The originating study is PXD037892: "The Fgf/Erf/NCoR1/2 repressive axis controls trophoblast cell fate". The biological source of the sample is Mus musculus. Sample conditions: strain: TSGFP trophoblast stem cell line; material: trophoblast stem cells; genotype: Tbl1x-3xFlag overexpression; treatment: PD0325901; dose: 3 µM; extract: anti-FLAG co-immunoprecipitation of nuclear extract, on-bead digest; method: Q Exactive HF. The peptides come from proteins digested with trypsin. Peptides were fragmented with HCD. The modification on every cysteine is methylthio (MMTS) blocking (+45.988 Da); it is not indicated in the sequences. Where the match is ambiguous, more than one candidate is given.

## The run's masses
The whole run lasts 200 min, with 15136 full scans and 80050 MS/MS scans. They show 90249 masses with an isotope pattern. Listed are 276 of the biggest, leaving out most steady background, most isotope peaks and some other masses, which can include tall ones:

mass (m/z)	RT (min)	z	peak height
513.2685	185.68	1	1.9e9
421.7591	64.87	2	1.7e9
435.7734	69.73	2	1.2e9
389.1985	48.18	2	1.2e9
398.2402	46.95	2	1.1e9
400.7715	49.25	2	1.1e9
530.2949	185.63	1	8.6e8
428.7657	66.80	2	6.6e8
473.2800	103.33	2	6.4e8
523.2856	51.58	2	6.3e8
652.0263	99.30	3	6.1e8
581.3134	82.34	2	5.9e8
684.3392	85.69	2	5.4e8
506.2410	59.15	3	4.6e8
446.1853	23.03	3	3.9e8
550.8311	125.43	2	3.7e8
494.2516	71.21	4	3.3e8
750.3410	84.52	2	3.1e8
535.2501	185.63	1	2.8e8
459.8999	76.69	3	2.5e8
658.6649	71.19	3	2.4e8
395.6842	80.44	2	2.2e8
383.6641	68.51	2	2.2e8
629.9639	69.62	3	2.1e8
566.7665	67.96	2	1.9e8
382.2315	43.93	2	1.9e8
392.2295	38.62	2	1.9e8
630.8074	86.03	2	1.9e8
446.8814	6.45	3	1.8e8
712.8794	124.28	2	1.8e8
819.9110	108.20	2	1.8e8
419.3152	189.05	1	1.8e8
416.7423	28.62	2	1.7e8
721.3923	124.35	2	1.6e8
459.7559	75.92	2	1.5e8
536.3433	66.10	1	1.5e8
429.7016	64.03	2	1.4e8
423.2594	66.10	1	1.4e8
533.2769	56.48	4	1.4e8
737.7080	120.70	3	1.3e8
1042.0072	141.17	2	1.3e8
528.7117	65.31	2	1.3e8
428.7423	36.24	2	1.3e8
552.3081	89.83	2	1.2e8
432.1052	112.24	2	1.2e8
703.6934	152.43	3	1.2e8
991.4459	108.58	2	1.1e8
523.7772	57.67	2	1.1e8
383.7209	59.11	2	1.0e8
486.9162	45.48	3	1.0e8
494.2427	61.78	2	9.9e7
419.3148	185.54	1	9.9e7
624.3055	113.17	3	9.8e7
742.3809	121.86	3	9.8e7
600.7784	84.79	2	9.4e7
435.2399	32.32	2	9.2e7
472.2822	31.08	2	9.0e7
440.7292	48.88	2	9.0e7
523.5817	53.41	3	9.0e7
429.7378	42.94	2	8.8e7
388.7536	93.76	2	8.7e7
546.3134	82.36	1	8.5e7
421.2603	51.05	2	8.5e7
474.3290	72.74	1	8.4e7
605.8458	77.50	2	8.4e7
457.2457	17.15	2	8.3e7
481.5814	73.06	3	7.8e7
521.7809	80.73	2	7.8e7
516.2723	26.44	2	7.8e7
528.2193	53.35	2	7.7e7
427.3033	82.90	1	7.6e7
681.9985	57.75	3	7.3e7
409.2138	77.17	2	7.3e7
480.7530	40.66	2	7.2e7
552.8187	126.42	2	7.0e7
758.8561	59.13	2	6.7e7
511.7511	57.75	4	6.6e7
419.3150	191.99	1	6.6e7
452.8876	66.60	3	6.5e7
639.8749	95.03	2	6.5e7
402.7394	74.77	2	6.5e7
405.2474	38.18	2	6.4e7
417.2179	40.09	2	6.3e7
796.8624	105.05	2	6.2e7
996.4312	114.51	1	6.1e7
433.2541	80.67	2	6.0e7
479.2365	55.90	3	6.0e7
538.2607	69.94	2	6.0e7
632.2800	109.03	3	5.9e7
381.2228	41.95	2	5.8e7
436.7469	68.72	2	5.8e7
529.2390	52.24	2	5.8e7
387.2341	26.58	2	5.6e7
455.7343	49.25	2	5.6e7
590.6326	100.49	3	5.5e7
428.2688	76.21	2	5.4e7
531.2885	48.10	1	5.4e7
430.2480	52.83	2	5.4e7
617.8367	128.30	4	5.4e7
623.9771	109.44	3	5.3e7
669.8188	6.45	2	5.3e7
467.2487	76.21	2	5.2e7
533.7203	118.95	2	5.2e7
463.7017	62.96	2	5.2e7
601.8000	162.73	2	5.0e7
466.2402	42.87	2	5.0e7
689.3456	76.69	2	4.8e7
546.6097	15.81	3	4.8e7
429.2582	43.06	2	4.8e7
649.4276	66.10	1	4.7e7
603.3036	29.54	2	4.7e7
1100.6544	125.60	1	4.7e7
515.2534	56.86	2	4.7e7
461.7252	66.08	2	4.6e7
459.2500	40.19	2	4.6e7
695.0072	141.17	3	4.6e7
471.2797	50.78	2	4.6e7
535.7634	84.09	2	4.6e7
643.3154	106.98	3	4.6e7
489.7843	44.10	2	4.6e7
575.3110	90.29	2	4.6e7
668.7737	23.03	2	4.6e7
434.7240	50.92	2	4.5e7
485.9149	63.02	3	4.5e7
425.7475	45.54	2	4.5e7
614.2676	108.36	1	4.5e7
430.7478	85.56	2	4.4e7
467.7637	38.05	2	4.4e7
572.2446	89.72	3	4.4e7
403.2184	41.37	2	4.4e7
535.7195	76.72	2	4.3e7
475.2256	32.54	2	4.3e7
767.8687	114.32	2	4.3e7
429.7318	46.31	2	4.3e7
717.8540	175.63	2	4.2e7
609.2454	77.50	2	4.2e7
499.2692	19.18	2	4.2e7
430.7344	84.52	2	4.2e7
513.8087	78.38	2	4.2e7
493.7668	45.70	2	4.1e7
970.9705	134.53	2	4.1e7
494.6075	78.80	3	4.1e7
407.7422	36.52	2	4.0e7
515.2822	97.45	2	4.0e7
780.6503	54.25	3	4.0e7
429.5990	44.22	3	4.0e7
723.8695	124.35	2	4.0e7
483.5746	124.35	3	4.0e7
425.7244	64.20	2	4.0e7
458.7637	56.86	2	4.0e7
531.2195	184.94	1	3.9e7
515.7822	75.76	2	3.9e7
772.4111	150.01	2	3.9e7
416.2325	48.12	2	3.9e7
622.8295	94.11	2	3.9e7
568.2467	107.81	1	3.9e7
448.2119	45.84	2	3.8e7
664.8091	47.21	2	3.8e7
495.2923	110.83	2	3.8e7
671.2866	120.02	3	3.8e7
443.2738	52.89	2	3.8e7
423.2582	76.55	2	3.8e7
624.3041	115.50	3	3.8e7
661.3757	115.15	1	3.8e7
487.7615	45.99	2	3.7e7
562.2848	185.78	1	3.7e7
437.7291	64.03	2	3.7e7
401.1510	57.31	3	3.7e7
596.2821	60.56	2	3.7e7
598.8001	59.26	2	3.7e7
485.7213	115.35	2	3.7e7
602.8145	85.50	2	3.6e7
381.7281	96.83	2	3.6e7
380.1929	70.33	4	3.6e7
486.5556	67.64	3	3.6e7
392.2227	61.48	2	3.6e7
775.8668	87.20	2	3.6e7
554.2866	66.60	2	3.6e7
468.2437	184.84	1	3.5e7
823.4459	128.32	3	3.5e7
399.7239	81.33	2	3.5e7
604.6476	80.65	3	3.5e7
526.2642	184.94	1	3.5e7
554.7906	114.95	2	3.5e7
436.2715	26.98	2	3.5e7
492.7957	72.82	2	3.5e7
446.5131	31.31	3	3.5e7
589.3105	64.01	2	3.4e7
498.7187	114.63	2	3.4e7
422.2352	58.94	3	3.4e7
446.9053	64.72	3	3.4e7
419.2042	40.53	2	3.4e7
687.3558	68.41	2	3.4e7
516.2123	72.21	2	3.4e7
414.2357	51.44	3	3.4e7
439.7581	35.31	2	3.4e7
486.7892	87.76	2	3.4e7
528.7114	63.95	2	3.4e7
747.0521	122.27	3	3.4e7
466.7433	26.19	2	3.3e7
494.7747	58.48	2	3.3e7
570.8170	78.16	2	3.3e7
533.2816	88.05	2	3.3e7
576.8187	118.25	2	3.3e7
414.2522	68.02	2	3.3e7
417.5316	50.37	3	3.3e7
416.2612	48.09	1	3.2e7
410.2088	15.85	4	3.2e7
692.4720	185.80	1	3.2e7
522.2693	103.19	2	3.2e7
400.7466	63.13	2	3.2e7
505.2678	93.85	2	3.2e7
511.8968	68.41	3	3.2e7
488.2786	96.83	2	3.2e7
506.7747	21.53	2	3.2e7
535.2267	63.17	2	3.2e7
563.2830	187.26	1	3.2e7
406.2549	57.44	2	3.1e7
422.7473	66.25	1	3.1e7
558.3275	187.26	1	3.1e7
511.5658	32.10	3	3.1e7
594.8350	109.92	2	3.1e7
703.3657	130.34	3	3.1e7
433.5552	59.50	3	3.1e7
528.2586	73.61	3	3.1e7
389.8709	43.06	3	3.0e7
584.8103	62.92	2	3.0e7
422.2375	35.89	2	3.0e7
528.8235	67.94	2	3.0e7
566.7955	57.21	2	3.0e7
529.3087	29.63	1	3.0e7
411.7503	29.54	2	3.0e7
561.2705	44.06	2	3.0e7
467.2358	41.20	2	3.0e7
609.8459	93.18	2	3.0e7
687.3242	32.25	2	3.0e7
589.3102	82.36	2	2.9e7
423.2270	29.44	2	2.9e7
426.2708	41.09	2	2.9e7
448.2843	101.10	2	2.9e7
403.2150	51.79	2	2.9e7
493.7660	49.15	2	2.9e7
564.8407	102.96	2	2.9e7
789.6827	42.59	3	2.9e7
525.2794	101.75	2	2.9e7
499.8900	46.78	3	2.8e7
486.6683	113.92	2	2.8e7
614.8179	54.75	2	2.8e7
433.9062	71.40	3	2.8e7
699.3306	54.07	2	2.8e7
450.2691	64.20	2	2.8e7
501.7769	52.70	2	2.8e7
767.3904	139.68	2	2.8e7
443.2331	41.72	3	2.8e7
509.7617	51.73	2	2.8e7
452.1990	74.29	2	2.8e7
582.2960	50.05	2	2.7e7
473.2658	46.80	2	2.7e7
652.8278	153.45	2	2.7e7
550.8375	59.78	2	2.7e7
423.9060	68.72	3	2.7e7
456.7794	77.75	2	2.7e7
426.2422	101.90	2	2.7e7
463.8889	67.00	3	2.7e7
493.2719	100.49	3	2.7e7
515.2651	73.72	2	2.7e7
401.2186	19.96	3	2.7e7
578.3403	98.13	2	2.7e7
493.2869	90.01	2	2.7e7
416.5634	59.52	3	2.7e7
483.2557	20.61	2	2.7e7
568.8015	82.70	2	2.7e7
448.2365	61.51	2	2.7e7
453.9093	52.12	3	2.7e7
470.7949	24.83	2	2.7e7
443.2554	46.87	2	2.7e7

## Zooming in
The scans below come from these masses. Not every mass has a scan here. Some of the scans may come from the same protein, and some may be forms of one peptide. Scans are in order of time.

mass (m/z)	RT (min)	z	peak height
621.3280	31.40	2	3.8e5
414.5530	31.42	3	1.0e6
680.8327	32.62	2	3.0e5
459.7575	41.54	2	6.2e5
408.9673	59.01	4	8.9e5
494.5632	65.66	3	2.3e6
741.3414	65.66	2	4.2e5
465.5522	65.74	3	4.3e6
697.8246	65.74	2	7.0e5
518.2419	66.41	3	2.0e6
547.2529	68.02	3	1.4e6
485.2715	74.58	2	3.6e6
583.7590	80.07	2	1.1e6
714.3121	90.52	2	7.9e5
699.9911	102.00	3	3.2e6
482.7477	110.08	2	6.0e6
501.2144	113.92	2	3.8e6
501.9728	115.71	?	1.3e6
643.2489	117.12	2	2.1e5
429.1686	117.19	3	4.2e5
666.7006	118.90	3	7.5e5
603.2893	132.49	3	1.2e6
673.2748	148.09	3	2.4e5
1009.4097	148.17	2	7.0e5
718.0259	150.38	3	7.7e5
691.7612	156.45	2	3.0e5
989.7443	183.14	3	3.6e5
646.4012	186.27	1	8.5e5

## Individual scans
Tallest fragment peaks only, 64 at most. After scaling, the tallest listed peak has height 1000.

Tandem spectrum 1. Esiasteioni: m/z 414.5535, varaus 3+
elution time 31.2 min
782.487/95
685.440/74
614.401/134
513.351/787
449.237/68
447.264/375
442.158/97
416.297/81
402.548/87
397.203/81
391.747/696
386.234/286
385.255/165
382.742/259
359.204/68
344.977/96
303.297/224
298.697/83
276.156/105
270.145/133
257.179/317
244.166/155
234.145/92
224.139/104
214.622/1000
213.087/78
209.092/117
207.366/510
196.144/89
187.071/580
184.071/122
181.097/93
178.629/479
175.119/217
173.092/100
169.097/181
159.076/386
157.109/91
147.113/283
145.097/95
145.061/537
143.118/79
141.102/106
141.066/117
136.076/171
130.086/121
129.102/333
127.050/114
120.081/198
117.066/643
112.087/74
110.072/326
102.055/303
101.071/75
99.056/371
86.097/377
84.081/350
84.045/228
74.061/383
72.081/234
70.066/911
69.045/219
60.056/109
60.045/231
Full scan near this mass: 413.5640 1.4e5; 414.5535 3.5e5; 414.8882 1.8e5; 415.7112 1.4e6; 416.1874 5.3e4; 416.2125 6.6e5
Assigned peaks: 147.113 is y1 +K | 74.061 is y1++ | 416.297 is y3 +LR | 513.351 is y4 +P | 257.179 is y4++ | 614.401 is y5 +T | 685.440 is y6 +A | 782.487 is y7 +P | 391.747 is y7++ | 145.061 is b2 +GS | 129.102 is y1-H2O | 130.086 is y1-NH3 | 298.697 is y5-H2O++ | 382.742 is y7-H2O++ | 447.264 is y8-H2O++ | 127.050 is b2-H2O | 184.071 is b3-H2O | 442.158 is b5-H2O | 117.066 is a2 | 141.102 is internal PA-CO | 145.097 is internal AT-CO | 159.076 is internal GE-CO | 169.097 is internal PA | 173.092 is internal AT | 187.071 is internal GE | 270.145 is internal PAT | 60.045 is immonium S | 70.066 is immonium P | 84.045 is immonium E-H2O | 84.081 is immonium K-NH3 | 86.097 is immonium L/I | 102.055 is immonium E | 112.087 is immonium R-NH3
Shortlist: {"GSGEEPATPLRK": "99%"}
Protein: a variant or close relative of Ran GTPase-activating protein 1 (Rangap1, P46061)

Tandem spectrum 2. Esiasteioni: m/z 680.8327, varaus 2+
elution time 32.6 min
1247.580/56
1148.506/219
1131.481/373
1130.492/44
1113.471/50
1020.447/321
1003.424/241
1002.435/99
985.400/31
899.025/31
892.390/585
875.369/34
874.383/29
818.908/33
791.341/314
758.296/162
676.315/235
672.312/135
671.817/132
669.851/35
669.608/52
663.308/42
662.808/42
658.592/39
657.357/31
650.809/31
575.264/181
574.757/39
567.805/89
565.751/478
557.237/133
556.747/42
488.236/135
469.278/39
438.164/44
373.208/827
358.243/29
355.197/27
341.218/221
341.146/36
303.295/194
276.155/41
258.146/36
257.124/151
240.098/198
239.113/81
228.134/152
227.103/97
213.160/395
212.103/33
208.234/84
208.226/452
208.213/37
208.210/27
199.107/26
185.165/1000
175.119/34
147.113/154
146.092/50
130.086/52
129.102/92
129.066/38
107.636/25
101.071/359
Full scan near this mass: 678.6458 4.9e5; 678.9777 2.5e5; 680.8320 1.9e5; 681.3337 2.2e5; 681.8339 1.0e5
Assigned peaks: 147.113 is y1 +K | 276.155 is y2 +E | 373.208 is y3 +P | 488.236 is y4 +D | 575.264 is y5 +S | 676.315 is y6 +T | 791.341 is y7 +D | 892.390 is y8 +T | 1020.447 is y9 +Q | 1148.506 is y10 +Q | 574.757 is y10++ | 1247.580 is y11 +V | 213.160 is b2 +IV | 341.218 is b3 +Q | 469.278 is b4 +Q | 129.102 is y1-H2O | 130.086 is y1-NH3 | 258.146 is y2-H2O | 355.197 is y3-H2O | 874.383 is y8-H2O | 875.369 is y8-NH3 | 1002.435 is y9-H2O | 1003.424 is y9-NH3 | 1130.492 is y10-H2O | 1131.481 is y10-NH3 | 565.751 is y10-H2O++ | 185.165 is a2 | 199.107 is internal PE-CO | 227.103 is internal PE | 228.134 is internal VQ | 257.124 is internal QQ | 101.071 is immonium Q
Shortlist: {"IVQQTDTSDPEK": "99%"}
Protein: Ran GTPase-activating protein 1 (Rangap1, P46061)

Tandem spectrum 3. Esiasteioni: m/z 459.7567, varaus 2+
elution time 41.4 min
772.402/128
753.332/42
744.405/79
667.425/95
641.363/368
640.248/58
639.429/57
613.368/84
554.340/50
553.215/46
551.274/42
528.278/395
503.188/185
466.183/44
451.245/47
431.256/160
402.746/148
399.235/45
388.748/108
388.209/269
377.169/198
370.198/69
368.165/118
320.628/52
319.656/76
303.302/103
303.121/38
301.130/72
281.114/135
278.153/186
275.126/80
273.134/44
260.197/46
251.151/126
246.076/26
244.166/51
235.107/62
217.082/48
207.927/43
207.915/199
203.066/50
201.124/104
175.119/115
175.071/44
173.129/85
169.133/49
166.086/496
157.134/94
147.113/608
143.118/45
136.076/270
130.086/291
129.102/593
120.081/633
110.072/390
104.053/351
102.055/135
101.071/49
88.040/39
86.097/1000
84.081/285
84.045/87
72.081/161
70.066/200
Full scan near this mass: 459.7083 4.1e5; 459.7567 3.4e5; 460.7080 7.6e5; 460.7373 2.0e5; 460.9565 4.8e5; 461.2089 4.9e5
Assigned peaks: 147.113 is y1 +K | 278.153 is y2 +M | 399.235 is b3 +RLE | 528.278 is b4 +E | 641.363 is b5 +I | 772.402 is b6 +M | 129.102 is y1-H2O | 130.086 is y1-NH3 | 613.368 is a5 | 744.405 is a6 | 451.245 is p-NH3++ | 84.045 is immonium E-H2O | 84.081 is immonium K-NH3 | 86.097 is immonium L/I | 102.055 is immonium E | 104.053 is immonium M
Shortlist: {"RLEEIMK": "60%"}

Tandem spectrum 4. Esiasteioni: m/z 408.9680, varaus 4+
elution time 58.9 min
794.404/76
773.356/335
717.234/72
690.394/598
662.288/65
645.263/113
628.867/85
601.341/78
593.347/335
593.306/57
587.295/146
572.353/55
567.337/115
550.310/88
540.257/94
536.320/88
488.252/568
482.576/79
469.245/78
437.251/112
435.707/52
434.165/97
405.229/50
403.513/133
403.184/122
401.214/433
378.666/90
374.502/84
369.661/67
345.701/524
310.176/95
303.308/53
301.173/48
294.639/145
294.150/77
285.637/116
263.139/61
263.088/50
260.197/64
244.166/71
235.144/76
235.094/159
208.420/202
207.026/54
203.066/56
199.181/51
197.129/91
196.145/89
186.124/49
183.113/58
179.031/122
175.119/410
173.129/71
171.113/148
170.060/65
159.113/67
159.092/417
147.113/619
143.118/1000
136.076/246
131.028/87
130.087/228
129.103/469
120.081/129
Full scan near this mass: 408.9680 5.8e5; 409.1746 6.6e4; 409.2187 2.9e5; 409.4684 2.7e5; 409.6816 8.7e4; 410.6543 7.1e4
Assigned peaks: 175.119 is y1 +R | 437.251 is y3 +YV | 536.320 is y4 +V | 593.347 is y5 +G | 690.394 is y6 +P | 345.701 is y6++ | 628.867 is y11++ | 469.245 is y12+++ +C | 488.252 is y13+++ +G | 171.113 is b2 +GL | 143.118 is a2 | 179.031 is internal GC-CO | 207.026 is internal GC | 235.144 is internal VY-CO | 263.139 is internal VY | 434.165 is internal GCAR | 136.076 is immonium Y
Shortlist: {"GLGCARPNKPGVYVR": "99%"}
Protein: Plasminogen (Plg, P20918)

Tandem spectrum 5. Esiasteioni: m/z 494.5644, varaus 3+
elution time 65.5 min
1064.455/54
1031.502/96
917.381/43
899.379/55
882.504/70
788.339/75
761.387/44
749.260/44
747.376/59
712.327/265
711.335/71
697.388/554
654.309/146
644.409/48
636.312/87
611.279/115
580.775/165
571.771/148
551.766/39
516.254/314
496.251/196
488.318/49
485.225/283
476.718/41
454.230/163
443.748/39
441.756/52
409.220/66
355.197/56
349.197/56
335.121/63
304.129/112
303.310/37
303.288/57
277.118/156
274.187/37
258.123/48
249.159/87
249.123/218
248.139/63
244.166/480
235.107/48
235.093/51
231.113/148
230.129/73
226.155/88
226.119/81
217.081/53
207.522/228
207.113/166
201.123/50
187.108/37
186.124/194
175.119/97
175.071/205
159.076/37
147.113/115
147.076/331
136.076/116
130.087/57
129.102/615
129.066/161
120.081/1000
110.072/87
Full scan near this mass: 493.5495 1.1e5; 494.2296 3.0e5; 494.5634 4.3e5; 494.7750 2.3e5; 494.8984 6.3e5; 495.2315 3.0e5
Assigned peaks: 147.113 is y1 +K | 244.166 is y2 +P | 187.108 is y3++ +E | 697.388 is y6 +PQV | 349.197 is y6++ | 882.504 is y8 +GK | 441.756 is y8++ | 1031.502 is y9 +C | 516.254 is y9++ | 580.775 is y10++ +E | 654.309 is y11++ +F | 175.071 is b2 +SS | 129.102 is y1-H2O | 130.087 is y1-NH3 | 226.155 is y2-H2O | 355.197 is y3-H2O | 571.771 is y10-H2O++ | 304.129 is b3-H2O | 147.076 is a2 | 186.124 is internal GK | 207.113 is internal SF-CO | 226.119 is internal PQ | 235.107 is internal SF | 249.123 is internal FE-CO | 277.118 is internal FE | 335.121 is internal CGK | 454.230 is internal PQVE | 120.081 is immonium F
Shortlist: {"SSFECGKPQVEPK": "99%"}
Protein: Plasminogen (Plg, P20918)

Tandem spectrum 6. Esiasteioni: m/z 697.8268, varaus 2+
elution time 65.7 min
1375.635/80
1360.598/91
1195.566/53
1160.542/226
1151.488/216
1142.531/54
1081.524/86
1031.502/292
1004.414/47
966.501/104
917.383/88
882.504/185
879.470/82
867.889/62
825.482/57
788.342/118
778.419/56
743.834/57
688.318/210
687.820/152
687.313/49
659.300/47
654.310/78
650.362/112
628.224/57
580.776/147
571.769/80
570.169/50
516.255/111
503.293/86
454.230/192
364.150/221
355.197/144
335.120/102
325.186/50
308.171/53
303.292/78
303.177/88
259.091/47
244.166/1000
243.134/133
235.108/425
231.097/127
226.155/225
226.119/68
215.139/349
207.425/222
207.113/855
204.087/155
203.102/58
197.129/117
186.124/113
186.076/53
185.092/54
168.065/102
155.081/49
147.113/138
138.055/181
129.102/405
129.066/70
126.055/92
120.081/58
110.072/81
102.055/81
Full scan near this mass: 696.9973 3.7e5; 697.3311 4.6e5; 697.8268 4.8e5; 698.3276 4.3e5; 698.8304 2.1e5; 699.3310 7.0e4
Compared with scan 5, this peptide measures about 87.03 Da lighter. Recurring here: scan 5's y1, y2, y8, y9, y9++, y10++ and y11++.
Assigned peaks: 147.113 is y1 +K | 244.166 is y2 +P | 825.482 is y7 | 882.504 is y8 +G | 1031.502 is y9 +C | 516.255 is y9++ | 1160.542 is y10 +E | 580.776 is y10++ | 654.310 is y11++ +F | 235.108 is b2 +SF | 364.150 is b3 +E | 570.169 is b5 +CG | 1151.488 is b10 | 129.102 is y1-H2O | 226.155 is y2-H2O | 355.197 is y3-H2O | 1142.531 is y10-H2O | 571.769 is y10-H2O++ | 207.113 is a2 | 186.124 is internal GK | 226.119 is internal PQ | 325.186 is internal PQV | 335.120 is internal CGK | 454.230 is internal PQVE | 102.055 is immonium E | 120.081 is immonium F
Shortlist: {"SFECGKPQVEPK": "99%"}
Protein: Plasminogen (Plg, P20918)

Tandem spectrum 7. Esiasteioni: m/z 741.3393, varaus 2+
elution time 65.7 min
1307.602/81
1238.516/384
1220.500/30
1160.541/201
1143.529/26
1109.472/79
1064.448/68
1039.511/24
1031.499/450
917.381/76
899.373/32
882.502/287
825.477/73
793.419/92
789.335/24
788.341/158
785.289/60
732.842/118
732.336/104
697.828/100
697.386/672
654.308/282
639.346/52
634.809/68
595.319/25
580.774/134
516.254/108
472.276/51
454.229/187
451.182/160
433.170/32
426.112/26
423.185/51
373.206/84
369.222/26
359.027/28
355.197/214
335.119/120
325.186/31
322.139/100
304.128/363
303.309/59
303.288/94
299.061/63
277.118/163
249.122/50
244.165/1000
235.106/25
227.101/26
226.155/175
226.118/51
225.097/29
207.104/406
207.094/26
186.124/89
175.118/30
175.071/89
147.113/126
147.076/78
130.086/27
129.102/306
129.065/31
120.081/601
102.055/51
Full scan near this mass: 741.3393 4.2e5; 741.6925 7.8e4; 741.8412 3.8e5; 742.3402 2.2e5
The same neutral mass as scan 5, at another charge and at about the same time. Recurring here: scan 5's y1, y2, y6, y8, y9, y9++, y10++ and y11++.
Assigned peaks: 147.113 is y1 +K | 244.165 is y2 +P | 373.206 is y3 +E | 472.276 is y4 +V | 697.386 is y6 +PQ | 825.477 is y7 +K | 882.502 is y8 +G | 1031.499 is y9 +C | 516.254 is y9++ | 1160.541 is y10 +E | 580.774 is y10++ | 1307.602 is y11 +F | 654.308 is y11++ | 697.828 is y12++ +S | 175.071 is b2 +SS | 322.139 is b3 +F | 451.182 is b4 +E | 785.289 is b7 +CGK | 1109.472 is b10 +PQV | 1238.516 is b11 +E | 129.102 is y1-H2O | 130.086 is y1-NH3 | 226.155 is y2-H2O | 355.197 is y3-H2O | 304.128 is b3-H2O | 433.170 is b4-H2O | 1220.500 is b11-H2O | 147.076 is a2 | 423.185 is a4 | 732.336 is p-H2O++ | 186.124 is internal GK | 226.118 is internal PQ | 227.101 is internal EP | 235.106 is internal SF | 249.122 is internal FE-CO | 277.118 is internal FE | 325.186 is internal PQV | 335.119 is internal CGK | 426.112 is internal FEC | 454.229 is internal PQVE | 102.055 is immonium E | 120.081 is immonium F | 732.842 is p-H2O++ iso1
Shortlist: {"SSFECGKPQVEPK": "99%"}
Protein: Plasminogen (Plg, P20918)

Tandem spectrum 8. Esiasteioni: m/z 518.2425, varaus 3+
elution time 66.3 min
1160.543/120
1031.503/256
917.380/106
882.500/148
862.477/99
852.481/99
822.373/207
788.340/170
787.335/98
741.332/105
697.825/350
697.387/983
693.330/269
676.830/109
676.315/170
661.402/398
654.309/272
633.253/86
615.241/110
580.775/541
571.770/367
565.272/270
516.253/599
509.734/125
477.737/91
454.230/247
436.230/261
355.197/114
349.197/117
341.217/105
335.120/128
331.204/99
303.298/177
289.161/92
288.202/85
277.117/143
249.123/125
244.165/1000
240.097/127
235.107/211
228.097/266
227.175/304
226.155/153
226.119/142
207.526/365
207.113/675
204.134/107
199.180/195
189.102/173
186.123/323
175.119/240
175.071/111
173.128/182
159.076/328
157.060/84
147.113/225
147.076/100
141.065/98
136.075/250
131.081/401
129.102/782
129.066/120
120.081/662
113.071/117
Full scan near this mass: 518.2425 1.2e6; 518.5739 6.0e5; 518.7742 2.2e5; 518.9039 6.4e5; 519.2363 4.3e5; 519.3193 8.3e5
Compared with scan 5, this peptide measures about 71.03 Da heavier. Shared peaks include scan 5's y2, y6, y6++, y8, y9, y9++, y10++ and y11++.
Assigned peaks: 147.113 is y1 +K | 244.165 is y2 +P | 697.387 is y6 | 349.197 is y6++ | 882.500 is y8 +GK | 1031.503 is y9 +C | 516.253 is y9++ | 1160.543 is y10 +E | 580.775 is y10++ | 654.309 is y11++ +F | 697.825 is y12++ +S | 159.076 is b2 +AS | 129.102 is y1-H2O | 226.155 is y2-H2O | 355.197 is y3-H2O | 571.770 is y10-H2O++ | 141.065 is b2-H2O | 228.097 is b3-H2O | 131.081 is a2 | 147.076 is internal SS-CO | 157.060 is internal SS-H2O | 175.071 is internal SS | 186.123 is internal GK | 207.113 is internal SF-CO | 226.119 is internal PQ | 235.107 is internal SF | 249.123 is internal FE-CO | 277.117 is internal FE | 335.120 is internal CGK | 454.230 is internal PQVE | 120.081 is immonium F
Shortlist: {"ASSFECGKPQVEPK": "99%"}
Protein: Plasminogen (Plg, P20918)

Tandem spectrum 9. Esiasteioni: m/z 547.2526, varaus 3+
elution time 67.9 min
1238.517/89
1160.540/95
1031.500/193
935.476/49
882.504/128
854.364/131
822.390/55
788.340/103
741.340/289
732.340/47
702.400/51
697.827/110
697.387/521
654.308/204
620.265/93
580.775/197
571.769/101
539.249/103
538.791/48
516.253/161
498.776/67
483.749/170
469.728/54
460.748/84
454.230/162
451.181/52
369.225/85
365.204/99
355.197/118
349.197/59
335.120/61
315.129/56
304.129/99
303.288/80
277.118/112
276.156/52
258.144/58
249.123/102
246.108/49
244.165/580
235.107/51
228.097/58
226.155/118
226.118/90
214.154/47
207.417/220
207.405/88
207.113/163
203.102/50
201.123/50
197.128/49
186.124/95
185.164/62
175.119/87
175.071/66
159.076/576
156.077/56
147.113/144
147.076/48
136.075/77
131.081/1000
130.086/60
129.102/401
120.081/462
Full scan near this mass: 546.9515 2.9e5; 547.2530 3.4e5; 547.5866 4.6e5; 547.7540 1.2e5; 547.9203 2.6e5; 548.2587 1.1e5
Against scan 8, this peptide measures about 87.03 Da heavier. Shared peaks include that scan's y6++, y8, y9, y9++, y10, y10++, y11++ and y12++. Shifted by that mass: scan 8's b2 to 246.108 (b3 here).
Assigned peaks: 147.113 is y1 +K | 244.165 is y2 +P | 697.387 is y6 | 349.197 is y6++ | 882.504 is y8 +GK | 1031.500 is y9 +C | 516.253 is y9++ | 1160.540 is y10 +E | 580.775 is y10++ | 654.308 is y11++ +F | 697.827 is y12++ +S | 741.340 is y13++ +S | 159.076 is b2 +SA | 246.108 is b3 +S | 129.102 is y1-H2O | 130.086 is y1-NH3 | 226.155 is y2-H2O | 355.197 is y3-H2O | 571.769 is y10-H2O++ | 732.340 is y13-H2O++ | 228.097 is b3-H2O | 315.129 is b4-H2O | 131.081 is a2 | 147.076 is internal SS-CO | 175.071 is internal SS | 186.124 is internal GK | 207.113 is internal SF-CO | 226.118 is internal PQ | 235.107 is internal SF | 249.123 is internal FE-CO | 277.118 is internal FE | 335.120 is internal CGK | 451.181 is internal SSFE | 454.230 is internal PQVE | 120.081 is immonium F
Shortlist: {"SASSFECGKPQVEPK": "99%"}
Protein: Plasminogen (Plg, P20918)

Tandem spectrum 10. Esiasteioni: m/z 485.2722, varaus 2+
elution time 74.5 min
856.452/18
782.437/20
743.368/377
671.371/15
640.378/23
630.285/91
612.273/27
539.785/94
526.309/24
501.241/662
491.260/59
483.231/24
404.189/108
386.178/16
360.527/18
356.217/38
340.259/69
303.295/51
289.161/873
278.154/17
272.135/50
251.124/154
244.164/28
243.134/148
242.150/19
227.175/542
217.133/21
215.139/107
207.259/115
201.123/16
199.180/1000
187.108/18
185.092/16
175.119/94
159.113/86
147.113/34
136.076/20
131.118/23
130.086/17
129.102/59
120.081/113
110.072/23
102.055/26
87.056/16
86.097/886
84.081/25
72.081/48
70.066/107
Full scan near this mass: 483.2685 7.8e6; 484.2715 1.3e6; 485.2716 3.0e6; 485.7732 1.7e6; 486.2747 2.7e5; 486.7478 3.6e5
Assigned peaks: 175.119 is y1 +R | 289.161 is y2 +N | 404.189 is y3 +N(+0.98) | 501.241 is y4 +P | 251.124 is y4++ | 630.285 is y5 +E | 743.368 is y6 +L | 856.452 is y7 +I | 227.175 is b2 +LI | 340.259 is b3 +L | 272.135 is y2-NH3 | 386.178 is y3-H2O | 483.231 is y4-H2O | 612.273 is y5-H2O | 199.180 is a2 | 215.139 is internal LE-CO | 243.134 is internal LE | 356.217 is internal ILE | 70.066 is immonium P | 86.097 is immonium L/I | 87.056 is immonium N | 102.055 is immonium E
Shortlist: {"LILEPN(+0.98)NR": "99%"}
Protein: Plasminogen (Plg, P20918)

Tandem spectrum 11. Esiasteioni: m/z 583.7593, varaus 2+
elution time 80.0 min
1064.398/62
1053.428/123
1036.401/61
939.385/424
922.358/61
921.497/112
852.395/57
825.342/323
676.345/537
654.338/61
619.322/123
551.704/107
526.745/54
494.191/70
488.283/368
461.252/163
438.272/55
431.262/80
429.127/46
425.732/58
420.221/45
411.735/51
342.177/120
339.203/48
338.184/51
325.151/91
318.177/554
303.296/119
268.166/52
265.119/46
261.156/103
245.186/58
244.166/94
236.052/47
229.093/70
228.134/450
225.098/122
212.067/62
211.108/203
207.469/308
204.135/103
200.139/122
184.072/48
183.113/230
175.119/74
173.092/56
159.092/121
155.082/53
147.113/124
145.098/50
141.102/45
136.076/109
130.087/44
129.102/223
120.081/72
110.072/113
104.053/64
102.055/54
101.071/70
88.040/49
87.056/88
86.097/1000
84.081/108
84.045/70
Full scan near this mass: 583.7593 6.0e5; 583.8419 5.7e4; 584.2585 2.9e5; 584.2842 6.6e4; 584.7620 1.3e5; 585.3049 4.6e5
Assigned peaks: 147.113 is y1 +K | 204.135 is y2 +G | 261.156 is y3 +G | 318.177 is y4 +G | 431.262 is y5 +I | 488.283 is y6 +G | 619.322 is y7 +M | 676.345 is y8 +G | 825.342 is y9 +C | 939.385 is y10 +N | 1053.428 is y11 +N | 228.134 is b2 +LN | 342.177 is b3 +N | 129.102 is y1-H2O | 130.087 is y1-NH3 | 922.358 is y10-NH3 | 1036.401 is y11-NH3 | 211.108 is b2-NH3 | 325.151 is b3-NH3 | 200.139 is a2 | 229.093 is internal NN | 84.081 is immonium K-NH3 | 86.097 is immonium L/I | 87.056 is immonium N | 104.053 is immonium M
Shortlist: {"LNNCGMGIGGGK": "99%"}
Protein: Ran GTPase-activating protein 1 (Rangap1, P46061)

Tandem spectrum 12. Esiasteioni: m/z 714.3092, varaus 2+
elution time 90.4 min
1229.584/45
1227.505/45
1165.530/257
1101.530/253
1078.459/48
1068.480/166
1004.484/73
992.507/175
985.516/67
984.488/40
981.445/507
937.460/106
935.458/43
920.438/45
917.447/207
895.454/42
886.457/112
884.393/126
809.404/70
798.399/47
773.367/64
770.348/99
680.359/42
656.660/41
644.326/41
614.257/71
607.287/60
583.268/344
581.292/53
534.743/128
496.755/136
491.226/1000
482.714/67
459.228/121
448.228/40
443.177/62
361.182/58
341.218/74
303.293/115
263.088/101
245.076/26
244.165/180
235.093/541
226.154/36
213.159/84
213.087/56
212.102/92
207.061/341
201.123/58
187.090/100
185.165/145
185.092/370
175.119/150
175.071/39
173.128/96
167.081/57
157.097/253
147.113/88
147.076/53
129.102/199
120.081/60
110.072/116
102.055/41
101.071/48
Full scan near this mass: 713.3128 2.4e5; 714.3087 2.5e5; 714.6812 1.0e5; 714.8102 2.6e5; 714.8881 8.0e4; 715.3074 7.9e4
Assigned peaks: 175.119 is y1 +R | 361.182 is y3 +AD | 607.287 is y5 +M(+15.99)V | 770.348 is y6 +Y | 884.393 is y7 +N | 981.445 is y8 +P | 491.226 is y8++ | 1068.480 is y9 +S | 534.743 is y9++ | 1165.530 is y10 +P | 583.268 is y10++ | 263.088 is b2 +CL | 917.447 is y8-CH4SO | 459.228 is y8-CH4SO++ | 482.714 is y8-NH3++ | 1004.484 is y9-CH4SO | 1101.530 is y10-CH4SO | 245.076 is b2-H2O | 235.093 is a2 | 157.097 is internal PS-CO | 167.081 is internal PS-H2O | 185.092 is internal PS | 212.102 is internal PN
Shortlist: {"CLPSPNYM(+15.99)VADR": "99%"}
Protein: Plasminogen (Plg, P20918)

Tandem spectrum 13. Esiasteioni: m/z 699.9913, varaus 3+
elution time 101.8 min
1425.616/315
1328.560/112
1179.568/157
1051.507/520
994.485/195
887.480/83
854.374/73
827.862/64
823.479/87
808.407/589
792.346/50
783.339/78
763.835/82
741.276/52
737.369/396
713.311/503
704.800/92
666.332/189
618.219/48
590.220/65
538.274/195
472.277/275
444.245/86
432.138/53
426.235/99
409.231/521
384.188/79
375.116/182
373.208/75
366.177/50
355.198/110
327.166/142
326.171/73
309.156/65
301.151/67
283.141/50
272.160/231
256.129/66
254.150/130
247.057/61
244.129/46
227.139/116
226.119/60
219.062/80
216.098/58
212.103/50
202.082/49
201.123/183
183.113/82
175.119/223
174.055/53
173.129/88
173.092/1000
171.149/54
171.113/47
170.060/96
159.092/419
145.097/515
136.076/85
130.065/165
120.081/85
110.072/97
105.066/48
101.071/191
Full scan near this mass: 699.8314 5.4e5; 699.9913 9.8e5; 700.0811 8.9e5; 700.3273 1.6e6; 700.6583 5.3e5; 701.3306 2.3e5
Assigned peaks: 175.119 is y1 +R | 409.231 is y3 +PH | 538.274 is y4 +E | 666.332 is y5 +Q | 737.369 is y6 +A | 808.407 is y7 +A | 994.485 is y8 +W | 1051.507 is y9 +G | 1179.568 is y10 +Q | 1328.560 is y11 +C | 1425.616 is y12 +P | 713.311 is y12++ | 763.835 is y13++ +T | 792.346 is y14++ +G | 827.862 is y15++ +A | 173.092 is b2 +TA | 272.160 is b3 +V | 373.208 is b4 +T | 444.245 is b5 +A | 704.800 is y12-NH3++ | 783.339 is y14-H2O++ | 854.374 is y16-H2O++ | 254.150 is b3-H2O | 355.198 is b4-H2O | 426.235 is b5-H2O | 145.097 is a2 | 171.113 is internal AV | 173.129 is internal VT-CO | 183.113 is internal VT-H2O | 201.123 is internal VT | 219.062 is internal PC-CO | 226.119 is internal TAA-H2O | 244.129 is internal TAA | 247.057 is internal PC | 256.129 is internal GTP | 301.151 is internal TAAG | 327.166 is internal AGTP | 375.116 is internal PCQ | 432.138 is internal PCQG | 618.219 is internal PCQGW | 101.071 is immonium Q | 110.072 is immonium H | 159.092 is immonium W
Shortlist: {"TAVTAAGTPCQGWAAQEPHR": "99%"}
Protein: Plasminogen (Plg, P20918)

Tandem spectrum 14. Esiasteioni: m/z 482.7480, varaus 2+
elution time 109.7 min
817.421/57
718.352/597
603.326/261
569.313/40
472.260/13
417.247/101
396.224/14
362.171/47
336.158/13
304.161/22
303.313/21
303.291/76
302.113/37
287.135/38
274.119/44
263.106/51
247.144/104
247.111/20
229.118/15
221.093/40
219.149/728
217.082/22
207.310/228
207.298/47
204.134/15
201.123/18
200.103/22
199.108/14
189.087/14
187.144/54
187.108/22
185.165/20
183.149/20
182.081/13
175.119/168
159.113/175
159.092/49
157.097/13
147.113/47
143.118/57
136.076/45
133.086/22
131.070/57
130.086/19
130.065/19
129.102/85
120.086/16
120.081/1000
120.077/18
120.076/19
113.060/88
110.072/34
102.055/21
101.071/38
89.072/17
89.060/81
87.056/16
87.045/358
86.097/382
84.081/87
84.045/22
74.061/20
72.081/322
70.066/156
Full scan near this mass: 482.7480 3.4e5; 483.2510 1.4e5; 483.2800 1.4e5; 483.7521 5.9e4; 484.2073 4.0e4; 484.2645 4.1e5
Assigned peaks: 175.119 is y1 +R | 304.161 is y2 +E | 417.247 is y3 +I | 603.326 is y4 +W | 718.352 is y5 +D | 817.421 is y6 +V | 247.144 is b2 +FV | 362.171 is b3 +D | 287.135 is y2-NH3 | 219.149 is a2 | 274.119 is internal DW-CO | 302.113 is internal DW | 72.081 is immonium V | 84.045 is immonium E-H2O | 86.097 is immonium L/I | 102.055 is immonium E | 120.081 is immonium F | 159.092 is immonium W
Shortlist: {"FVDWIER": "99%"}
Protein: Plasminogen (Plg, P20918)

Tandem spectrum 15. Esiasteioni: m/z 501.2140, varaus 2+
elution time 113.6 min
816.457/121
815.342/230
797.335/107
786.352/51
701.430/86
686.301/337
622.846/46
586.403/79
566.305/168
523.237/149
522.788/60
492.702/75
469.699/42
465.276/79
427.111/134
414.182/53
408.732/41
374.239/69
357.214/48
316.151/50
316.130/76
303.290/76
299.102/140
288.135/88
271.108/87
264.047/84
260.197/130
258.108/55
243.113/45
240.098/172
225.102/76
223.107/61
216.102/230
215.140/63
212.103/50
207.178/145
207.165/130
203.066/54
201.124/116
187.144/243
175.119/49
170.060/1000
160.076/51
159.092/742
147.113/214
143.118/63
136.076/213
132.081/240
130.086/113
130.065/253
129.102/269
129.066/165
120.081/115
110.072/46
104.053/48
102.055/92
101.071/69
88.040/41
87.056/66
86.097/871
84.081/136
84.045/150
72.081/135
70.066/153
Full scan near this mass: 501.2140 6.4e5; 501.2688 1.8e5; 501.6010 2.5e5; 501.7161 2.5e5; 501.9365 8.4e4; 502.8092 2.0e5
Assigned peaks: 147.113 is y1 +K | 260.197 is y2 +L | 374.239 is y3 +N | 523.237 is y4 +C | 686.301 is y5 +Y | 815.342 is y6 +E | 316.130 is b2 +WE | 129.102 is y1-H2O | 130.086 is y1-NH3 | 357.214 is y3-NH3 | 797.335 is y6-H2O | 288.135 is a2 | 492.702 is p-NH3++ | 427.111 is internal YCN | 84.045 is immonium E-H2O | 84.081 is immonium K-NH3 | 86.097 is immonium L/I | 87.056 is immonium N | 102.055 is immonium E | 136.076 is immonium Y | 159.092 is immonium W
Shortlist: {"WEYCNLK": "99%"}
Protein: Plasminogen (Plg, P20918)

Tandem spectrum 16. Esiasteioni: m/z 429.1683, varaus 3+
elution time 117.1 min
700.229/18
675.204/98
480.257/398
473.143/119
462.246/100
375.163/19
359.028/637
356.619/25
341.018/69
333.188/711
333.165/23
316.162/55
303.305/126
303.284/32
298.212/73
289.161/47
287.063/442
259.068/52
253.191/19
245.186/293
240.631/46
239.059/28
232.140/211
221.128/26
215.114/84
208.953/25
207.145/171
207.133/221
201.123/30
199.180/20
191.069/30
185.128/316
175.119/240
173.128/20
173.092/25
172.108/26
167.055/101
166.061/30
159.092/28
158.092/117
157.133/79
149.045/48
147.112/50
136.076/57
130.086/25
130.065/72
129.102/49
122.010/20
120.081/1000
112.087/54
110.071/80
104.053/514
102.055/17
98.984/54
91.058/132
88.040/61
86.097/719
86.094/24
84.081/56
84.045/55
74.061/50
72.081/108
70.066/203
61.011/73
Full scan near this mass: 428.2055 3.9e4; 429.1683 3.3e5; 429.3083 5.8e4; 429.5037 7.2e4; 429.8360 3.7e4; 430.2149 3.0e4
Assigned peaks: 175.119 is y1 +R | 232.140 is y2 +G | 333.188 is y3 +T | 480.257 is y4 +F | 240.631 is y4++ | 287.063 is b2 +CH | 473.143 is b3 +W | 675.204 is b5 +SD | 158.092 is y1-NH3 | 215.114 is y2-NH3 | 316.162 is y3-NH3 | 462.246 is y4-H2O | 122.010 is a1 | 259.068 is a2 | 74.061 is immonium T | 88.040 is immonium D | 104.053 is immonium M | 110.071 is immonium H | 112.087 is immonium R-NH3 | 120.081 is immonium F | 159.092 is immonium W
Shortlist: {"CHWSDMFTGR": "99%"}
Protein: Ran GTPase-activating protein 1 (Rangap1, P46061)

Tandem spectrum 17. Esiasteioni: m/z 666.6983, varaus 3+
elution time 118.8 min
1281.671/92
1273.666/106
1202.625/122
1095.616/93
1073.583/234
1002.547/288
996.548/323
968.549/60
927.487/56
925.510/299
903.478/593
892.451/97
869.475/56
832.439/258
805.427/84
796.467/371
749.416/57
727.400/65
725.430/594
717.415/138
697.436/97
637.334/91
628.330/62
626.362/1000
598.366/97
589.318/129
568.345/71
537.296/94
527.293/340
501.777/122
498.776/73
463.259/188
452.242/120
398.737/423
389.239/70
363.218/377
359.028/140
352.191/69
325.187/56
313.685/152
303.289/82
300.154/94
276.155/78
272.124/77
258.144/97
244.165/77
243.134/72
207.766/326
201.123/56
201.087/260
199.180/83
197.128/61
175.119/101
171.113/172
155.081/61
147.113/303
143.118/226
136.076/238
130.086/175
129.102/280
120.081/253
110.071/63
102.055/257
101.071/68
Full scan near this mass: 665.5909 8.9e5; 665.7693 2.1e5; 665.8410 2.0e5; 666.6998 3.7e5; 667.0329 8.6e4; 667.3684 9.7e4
Assigned peaks: 147.113 is y1 +K | 276.155 is y2 +E | 389.239 is y3 +L | 589.318 is y5 +AE | 717.415 is y6 +K | 832.439 is y7 +D | 903.478 is y8 +A | 452.242 is y8++ | 1002.547 is y9 +V | 501.777 is y9++ | 1073.583 is y10 +A | 537.296 is y10++ | 1202.625 is y11 +E | 1273.666 is y12 +A | 637.334 is y12++ | 527.293 is b5 | 626.362 is b6 +V | 313.685 is b6++ | 725.430 is b7 +V | 363.218 is b7++ | 796.467 is b8 +A | 398.737 is b8++ | 925.510 is b9 +E | 463.259 is b9++ | 996.548 is b10 +A | 498.776 is b10++ | 1095.616 is b11 +V | 1281.671 is b13 +AD | 805.427 is b16++ +KAE | 129.102 is y1-H2O | 130.086 is y1-NH3 | 258.144 is y2-H2O | 628.330 is y12-H2O++ | 727.400 is y14-H2O++ | 598.366 is a6 | 697.436 is a7 | 968.549 is a10 | 143.118 is internal VA-CO | 171.113 is internal VA | 201.087 is internal AE | 243.134 is internal EL | 272.124 is internal AEA | 300.154 is internal VAE | 102.055 is immonium E
Shortlist: {"RDAALVVAEAVADKAELEK": "99%"}
Protein: Ran GTPase-activating protein 1 (Rangap1, P46061)

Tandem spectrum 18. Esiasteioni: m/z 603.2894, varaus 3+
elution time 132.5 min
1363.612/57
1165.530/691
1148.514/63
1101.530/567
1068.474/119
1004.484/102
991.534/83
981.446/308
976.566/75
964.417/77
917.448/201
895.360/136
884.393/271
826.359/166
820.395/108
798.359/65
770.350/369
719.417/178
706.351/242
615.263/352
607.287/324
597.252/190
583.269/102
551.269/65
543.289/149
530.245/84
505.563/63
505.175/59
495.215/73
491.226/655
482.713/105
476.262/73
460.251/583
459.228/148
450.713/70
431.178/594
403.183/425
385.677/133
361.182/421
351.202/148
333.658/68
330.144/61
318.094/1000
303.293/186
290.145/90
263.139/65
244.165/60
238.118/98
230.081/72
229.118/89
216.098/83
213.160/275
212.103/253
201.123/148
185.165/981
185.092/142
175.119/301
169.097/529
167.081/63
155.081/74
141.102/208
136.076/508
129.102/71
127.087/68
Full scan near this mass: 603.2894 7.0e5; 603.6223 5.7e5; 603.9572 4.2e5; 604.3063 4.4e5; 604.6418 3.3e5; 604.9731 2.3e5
Relative to scan 12, the neutral mass is about 380.24 Da heavier. Recurring here: scan 12's y5, y6, y7, y8, y8++, y9, y10 and y10++.
Assigned peaks: 175.119 is y1 +R | 290.145 is y2 +D | 361.182 is y3 +A | 460.251 is y4 +V | 607.287 is y5 +M(+15.99) | 770.350 is y6 +Y | 385.677 is y6++ | 884.393 is y7 +N | 981.446 is y8 +P | 491.226 is y8++ | 1068.474 is y9 +S | 1165.530 is y10 +P | 583.269 is y10++ | 798.359 is y14++ | 213.160 is b2 +VI | 530.245 is b5 +PAC | 543.289 is y5-CH4SO | 706.351 is y6-CH4SO | 820.395 is y7-CH4SO | 917.448 is y8-CH4SO | 964.417 is y8-NH3 | 459.228 is y8-CH4SO++ | 482.713 is y8-NH3++ | 1004.484 is y9-CH4SO | 1101.530 is y10-CH4SO | 1148.514 is y10-NH3 | 551.269 is y10-CH4SO++ | 1363.612 is y12-CH4SO | 185.165 is a2 | 141.102 is internal PA-CO | 167.081 is internal PS-H2O | 169.097 is internal PA | 185.092 is internal PS | 212.103 is internal PN | 318.094 is internal PAC | 431.178 is internal IPAC | 615.263 is internal PACLPS | 136.076 is immonium Y
Shortlist: {"VIPACLPSPNYM(+15.99)VADR": "99%"}
Protein: Plasminogen (Plg, P20918)

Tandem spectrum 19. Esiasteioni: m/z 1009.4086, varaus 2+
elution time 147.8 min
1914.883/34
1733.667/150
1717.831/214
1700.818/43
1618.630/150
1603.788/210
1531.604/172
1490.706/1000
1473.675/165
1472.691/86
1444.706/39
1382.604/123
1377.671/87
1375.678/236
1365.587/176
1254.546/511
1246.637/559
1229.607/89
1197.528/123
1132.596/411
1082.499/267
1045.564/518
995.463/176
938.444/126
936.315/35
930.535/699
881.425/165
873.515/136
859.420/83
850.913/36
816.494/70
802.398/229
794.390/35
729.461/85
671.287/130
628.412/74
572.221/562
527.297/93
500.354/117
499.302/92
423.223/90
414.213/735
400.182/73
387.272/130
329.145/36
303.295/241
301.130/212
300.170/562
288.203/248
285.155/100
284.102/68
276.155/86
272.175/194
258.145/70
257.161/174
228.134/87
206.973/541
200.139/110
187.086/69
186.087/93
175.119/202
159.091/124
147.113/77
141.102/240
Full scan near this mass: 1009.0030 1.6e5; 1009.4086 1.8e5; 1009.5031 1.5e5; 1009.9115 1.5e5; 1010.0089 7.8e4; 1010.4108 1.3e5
Assigned peaks: 147.113 is y1 +K | 276.155 is y2 +E | 423.223 is y3 +F | 572.221 is y4 +C | 671.287 is y5 +V | 881.425 is y7 +PL | 938.444 is y8 +G | 995.463 is y9 +G | 1082.499 is y10 +S | 1197.528 is y11 +D | 1254.546 is y12 +G | 1382.604 is y13 +Q | 1531.604 is y14 +C | 1618.630 is y15 +S | 1733.667 is y16 +D | 186.087 is b3 +AGG | 285.155 is b4 +V | 400.182 is b5 +D | 936.315 is b10 | 258.145 is y2-H2O | 1365.587 is y13-NH3 | 257.161 is a4 | 329.145 is internal GGVD
Shortlist: {"AGGVDSCQGDSGGPLVCFEK": "99%"}
Protein: Plasminogen (Plg, P20918)

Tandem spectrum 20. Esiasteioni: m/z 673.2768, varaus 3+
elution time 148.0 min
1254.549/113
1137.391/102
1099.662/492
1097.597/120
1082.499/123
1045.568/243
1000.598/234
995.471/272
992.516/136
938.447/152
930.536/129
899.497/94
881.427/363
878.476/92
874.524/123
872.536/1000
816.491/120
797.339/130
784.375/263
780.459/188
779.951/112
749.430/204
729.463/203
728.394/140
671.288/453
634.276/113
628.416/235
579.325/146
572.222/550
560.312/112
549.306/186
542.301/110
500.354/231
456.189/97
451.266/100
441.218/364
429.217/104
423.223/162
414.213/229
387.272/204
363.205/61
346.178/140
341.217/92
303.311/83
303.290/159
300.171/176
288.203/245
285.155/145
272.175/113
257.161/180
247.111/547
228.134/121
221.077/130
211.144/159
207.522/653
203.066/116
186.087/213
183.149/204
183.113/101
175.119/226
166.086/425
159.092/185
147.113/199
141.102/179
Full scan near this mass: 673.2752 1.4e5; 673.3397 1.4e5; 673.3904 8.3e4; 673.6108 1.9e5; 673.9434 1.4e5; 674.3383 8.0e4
Same neutral mass as scan 19, at another charge and at about the same time. The peaks in common include scan 19's y3, y4, y5, y7, y8, y9, y10 and y12.
Assigned peaks: 147.113 is y1 +K | 423.223 is y3 +FE | 572.222 is y4 +C | 671.288 is y5 +V | 784.375 is y6 +L | 881.427 is y7 +P | 441.218 is y7++ | 938.447 is y8 +G | 995.471 is y9 +G | 1082.499 is y10 +S | 1254.549 is y12 +GD | 186.087 is b3 +AGG | 285.155 is b4 +V | 1137.391 is b13 | 257.161 is a4
Shortlist: {"AGGVDSCQGDSGGPLVCFEK": "99%"}
Protein: Plasminogen (Plg, P20918)

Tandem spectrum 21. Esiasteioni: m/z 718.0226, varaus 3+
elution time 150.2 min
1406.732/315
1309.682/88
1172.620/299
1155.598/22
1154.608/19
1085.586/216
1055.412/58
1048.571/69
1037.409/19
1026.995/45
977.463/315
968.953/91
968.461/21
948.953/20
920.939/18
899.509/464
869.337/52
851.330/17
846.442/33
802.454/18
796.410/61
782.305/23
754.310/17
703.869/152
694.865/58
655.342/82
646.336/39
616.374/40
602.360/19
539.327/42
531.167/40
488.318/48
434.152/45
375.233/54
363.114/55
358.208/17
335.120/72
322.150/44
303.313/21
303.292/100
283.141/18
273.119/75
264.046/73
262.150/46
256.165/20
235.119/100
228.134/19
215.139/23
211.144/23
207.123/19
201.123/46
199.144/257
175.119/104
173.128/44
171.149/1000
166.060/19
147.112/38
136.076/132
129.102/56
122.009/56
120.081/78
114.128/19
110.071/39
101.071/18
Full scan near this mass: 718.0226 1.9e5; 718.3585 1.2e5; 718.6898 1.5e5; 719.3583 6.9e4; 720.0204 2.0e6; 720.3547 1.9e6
Assigned peaks: 175.119 is y1 +R | 375.233 is y3 +SL | 488.318 is y4 +I | 616.374 is y5 +Q | 802.454 is y6 +W | 899.509 is y7 +P | 1085.586 is y8 +W | 1172.620 is y9 +S | 1309.682 is y10 +H | 655.342 is y10++ | 1406.732 is y11 +P | 703.869 is y11++ | 796.410 is y13++ +AN | 948.953 is y16++ +GCV | 977.463 is y17++ +G | 1026.995 is y18++ +V | 199.144 is b2 +VV | 256.165 is b3 +G | 358.208 is y3-NH3 | 1154.608 is y9-H2O | 1155.598 is y9-NH3 | 646.336 is y10-H2O++ | 694.865 is y11-H2O++ | 968.461 is y17-H2O++ | 968.953 is y17-NH3++ | 171.149 is a2 | 173.128 is internal IS-CO | 201.123 is internal IS | 207.123 is internal PH-CO | 235.119 is internal PH | 264.046 is internal GGC | 283.141 is internal ANP | 322.150 is internal PHS | 363.114 is internal VGGC | 434.152 is internal CVAN | 101.071 is immonium Q | 110.071 is immonium H
Shortlist: {"VVGGCVANPHSWPWQISLR": "99%"}
Protein: Plasminogen (Plg, P20918)

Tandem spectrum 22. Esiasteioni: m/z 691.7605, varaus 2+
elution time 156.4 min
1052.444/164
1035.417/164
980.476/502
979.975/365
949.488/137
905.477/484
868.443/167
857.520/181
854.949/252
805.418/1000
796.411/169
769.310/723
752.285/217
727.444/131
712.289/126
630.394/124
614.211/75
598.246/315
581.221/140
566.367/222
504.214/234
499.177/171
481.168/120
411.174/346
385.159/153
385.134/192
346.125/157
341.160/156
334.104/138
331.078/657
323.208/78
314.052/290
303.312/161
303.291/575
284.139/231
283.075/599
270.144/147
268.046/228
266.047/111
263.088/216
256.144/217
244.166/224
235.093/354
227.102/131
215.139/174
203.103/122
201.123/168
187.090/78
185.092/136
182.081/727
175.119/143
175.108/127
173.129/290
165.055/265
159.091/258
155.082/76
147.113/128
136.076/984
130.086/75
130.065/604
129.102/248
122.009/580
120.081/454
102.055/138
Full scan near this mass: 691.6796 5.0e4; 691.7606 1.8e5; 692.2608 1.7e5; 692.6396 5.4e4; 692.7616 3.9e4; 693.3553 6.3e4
Assigned peaks: 182.081 is y1 +Y | 331.078 is y2 +C | 614.211 is y4 +PW | 499.177 is b5 | 598.246 is b6 +V | 712.289 is b7 +N | 769.310 is b8 +G | 1052.444 is b10 +PW | 481.168 is b5-H2O | 581.221 is b6-NH3 | 752.285 is b8-NH3 | 1035.417 is b10-NH3 | 341.160 is internal GPW | 385.134 is internal PDGD | 136.076 is immonium Y | 159.091 is immonium W
Shortlist: {"NPDGDVNGPWCY": "99%"}
Protein: Plasminogen (Plg, P20918)

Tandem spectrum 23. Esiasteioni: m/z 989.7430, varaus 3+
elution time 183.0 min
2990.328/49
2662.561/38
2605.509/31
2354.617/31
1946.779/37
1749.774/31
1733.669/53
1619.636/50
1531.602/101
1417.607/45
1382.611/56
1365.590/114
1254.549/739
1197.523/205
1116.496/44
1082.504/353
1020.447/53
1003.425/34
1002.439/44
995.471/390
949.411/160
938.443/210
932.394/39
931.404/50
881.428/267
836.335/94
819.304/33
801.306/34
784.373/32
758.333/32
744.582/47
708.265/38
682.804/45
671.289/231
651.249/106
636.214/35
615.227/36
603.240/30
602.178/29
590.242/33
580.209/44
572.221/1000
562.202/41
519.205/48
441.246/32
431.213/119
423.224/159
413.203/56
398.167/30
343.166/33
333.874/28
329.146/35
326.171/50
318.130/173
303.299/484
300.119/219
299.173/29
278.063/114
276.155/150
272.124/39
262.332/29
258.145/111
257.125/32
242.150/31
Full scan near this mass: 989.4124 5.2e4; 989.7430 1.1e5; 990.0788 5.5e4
Assigned peaks: 276.155 is y2 +EK | 423.224 is y3 +F | 572.221 is y4 +C | 671.289 is y5 +V | 784.373 is y6 +L | 881.428 is y7 +P | 938.443 is y8 +G | 995.471 is y9 +G | 1082.504 is y10 +S | 1197.523 is y11 +D | 1254.549 is y12 +G | 1382.611 is y13 +Q | 1531.602 is y14 +C | 1733.669 is y16 +DS | 1946.779 is y19 +GGV | 318.130 is b3 +STE | 431.213 is b4 +L | 580.209 is b5 +C | 651.249 is b6 +A | 708.265 is b7 +G | 836.335 is b8 +Q | 949.411 is b9 +L | 1020.447 is b10 +A | 258.145 is y2-H2O | 1365.590 is y13-NH3 | 682.804 is y13-H2O++ | 801.306 is y15-NH3++ | 300.119 is b3-H2O | 413.203 is b4-H2O | 562.202 is b5-H2O | 819.304 is b8-NH3 | 931.404 is b9-H2O | 932.394 is b9-NH3 | 1002.439 is b10-H2O | 1003.425 is b10-NH3 | 1417.607 is b15-H2O | 242.150 is internal QL | 257.125 is internal AGQ | 272.124 is internal GVD | 278.063 is internal CQ | 299.173 is internal GQL | 329.146 is internal GGVD
Shortlist: {"STELCAGQLAGGVDSCQGDSGGPLVCFEK picked at isotope +1": "99%"}
Protein: Plasminogen (Plg, P20918)

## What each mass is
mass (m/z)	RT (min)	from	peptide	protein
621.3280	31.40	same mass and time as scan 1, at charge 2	GSGEEPATPLRK	a variant or close relative of Rangap1
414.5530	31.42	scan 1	GSGEEPATPLRK	a variant or close relative of Rangap1
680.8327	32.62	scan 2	IVQQTDTSDPEK	Rangap1
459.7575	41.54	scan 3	RLEEIMK (uncertain)	-
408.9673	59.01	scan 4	GLGCARPNKPGVYVR	Plg
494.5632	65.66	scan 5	SSFECGKPQVEPK	Plg
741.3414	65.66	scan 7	SSFECGKPQVEPK	Plg
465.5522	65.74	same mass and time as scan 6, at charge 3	SFECGKPQVEPK	Plg
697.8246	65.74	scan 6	SFECGKPQVEPK	Plg
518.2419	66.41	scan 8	ASSFECGKPQVEPK	Plg
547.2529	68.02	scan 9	SASSFECGKPQVEPK	Plg
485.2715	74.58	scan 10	LILEPN(+0.98)NR	Plg
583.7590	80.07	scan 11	LNNCGMGIGGGK	Rangap1
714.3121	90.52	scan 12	CLPSPNYM(+15.99)VADR	Plg
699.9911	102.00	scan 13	TAVTAAGTPCQGWAAQEPHR	Plg
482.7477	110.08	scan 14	FVDWIER	Plg
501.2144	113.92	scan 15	WEYCNLK	Plg
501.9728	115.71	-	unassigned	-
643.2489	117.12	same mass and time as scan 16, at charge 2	CHWSDMFTGR	Rangap1
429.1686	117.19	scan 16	CHWSDMFTGR	Rangap1
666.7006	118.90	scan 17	RDAALVVAEAVADKAELEK	Rangap1
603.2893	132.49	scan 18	VIPACLPSPNYM(+15.99)VADR	Plg
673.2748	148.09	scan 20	AGGVDSCQGDSGGPLVCFEK	Plg
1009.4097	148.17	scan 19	AGGVDSCQGDSGGPLVCFEK	Plg
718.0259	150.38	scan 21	VVGGCVANPHSWPWQISLR	Plg
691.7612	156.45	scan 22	NPDGDVNGPWCY	Plg
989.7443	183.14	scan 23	STELCAGQLAGGVDSCQGDSGGPLVCFEK picked at isotope +1	Plg
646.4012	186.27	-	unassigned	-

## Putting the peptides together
- Scans 1, 2, 11, 16 and 17: 5 peptides of Ran GTPase-activating protein 1 (Rangap1, P46061) or of its close relatives.
- Scans 4, 5, 6, 7, 8, 9, 10, 12, 13, 14, 15, 18, 19, 20, 21, 22 and 23: 15 peptides of Plasminogen (Plg, P20918). These scans cover residues 446-452, 493-512, 533-544, 562-576, 582-600, 659-666, 683-698, 743-771, 783-797 and 801-807 of its 812 residues.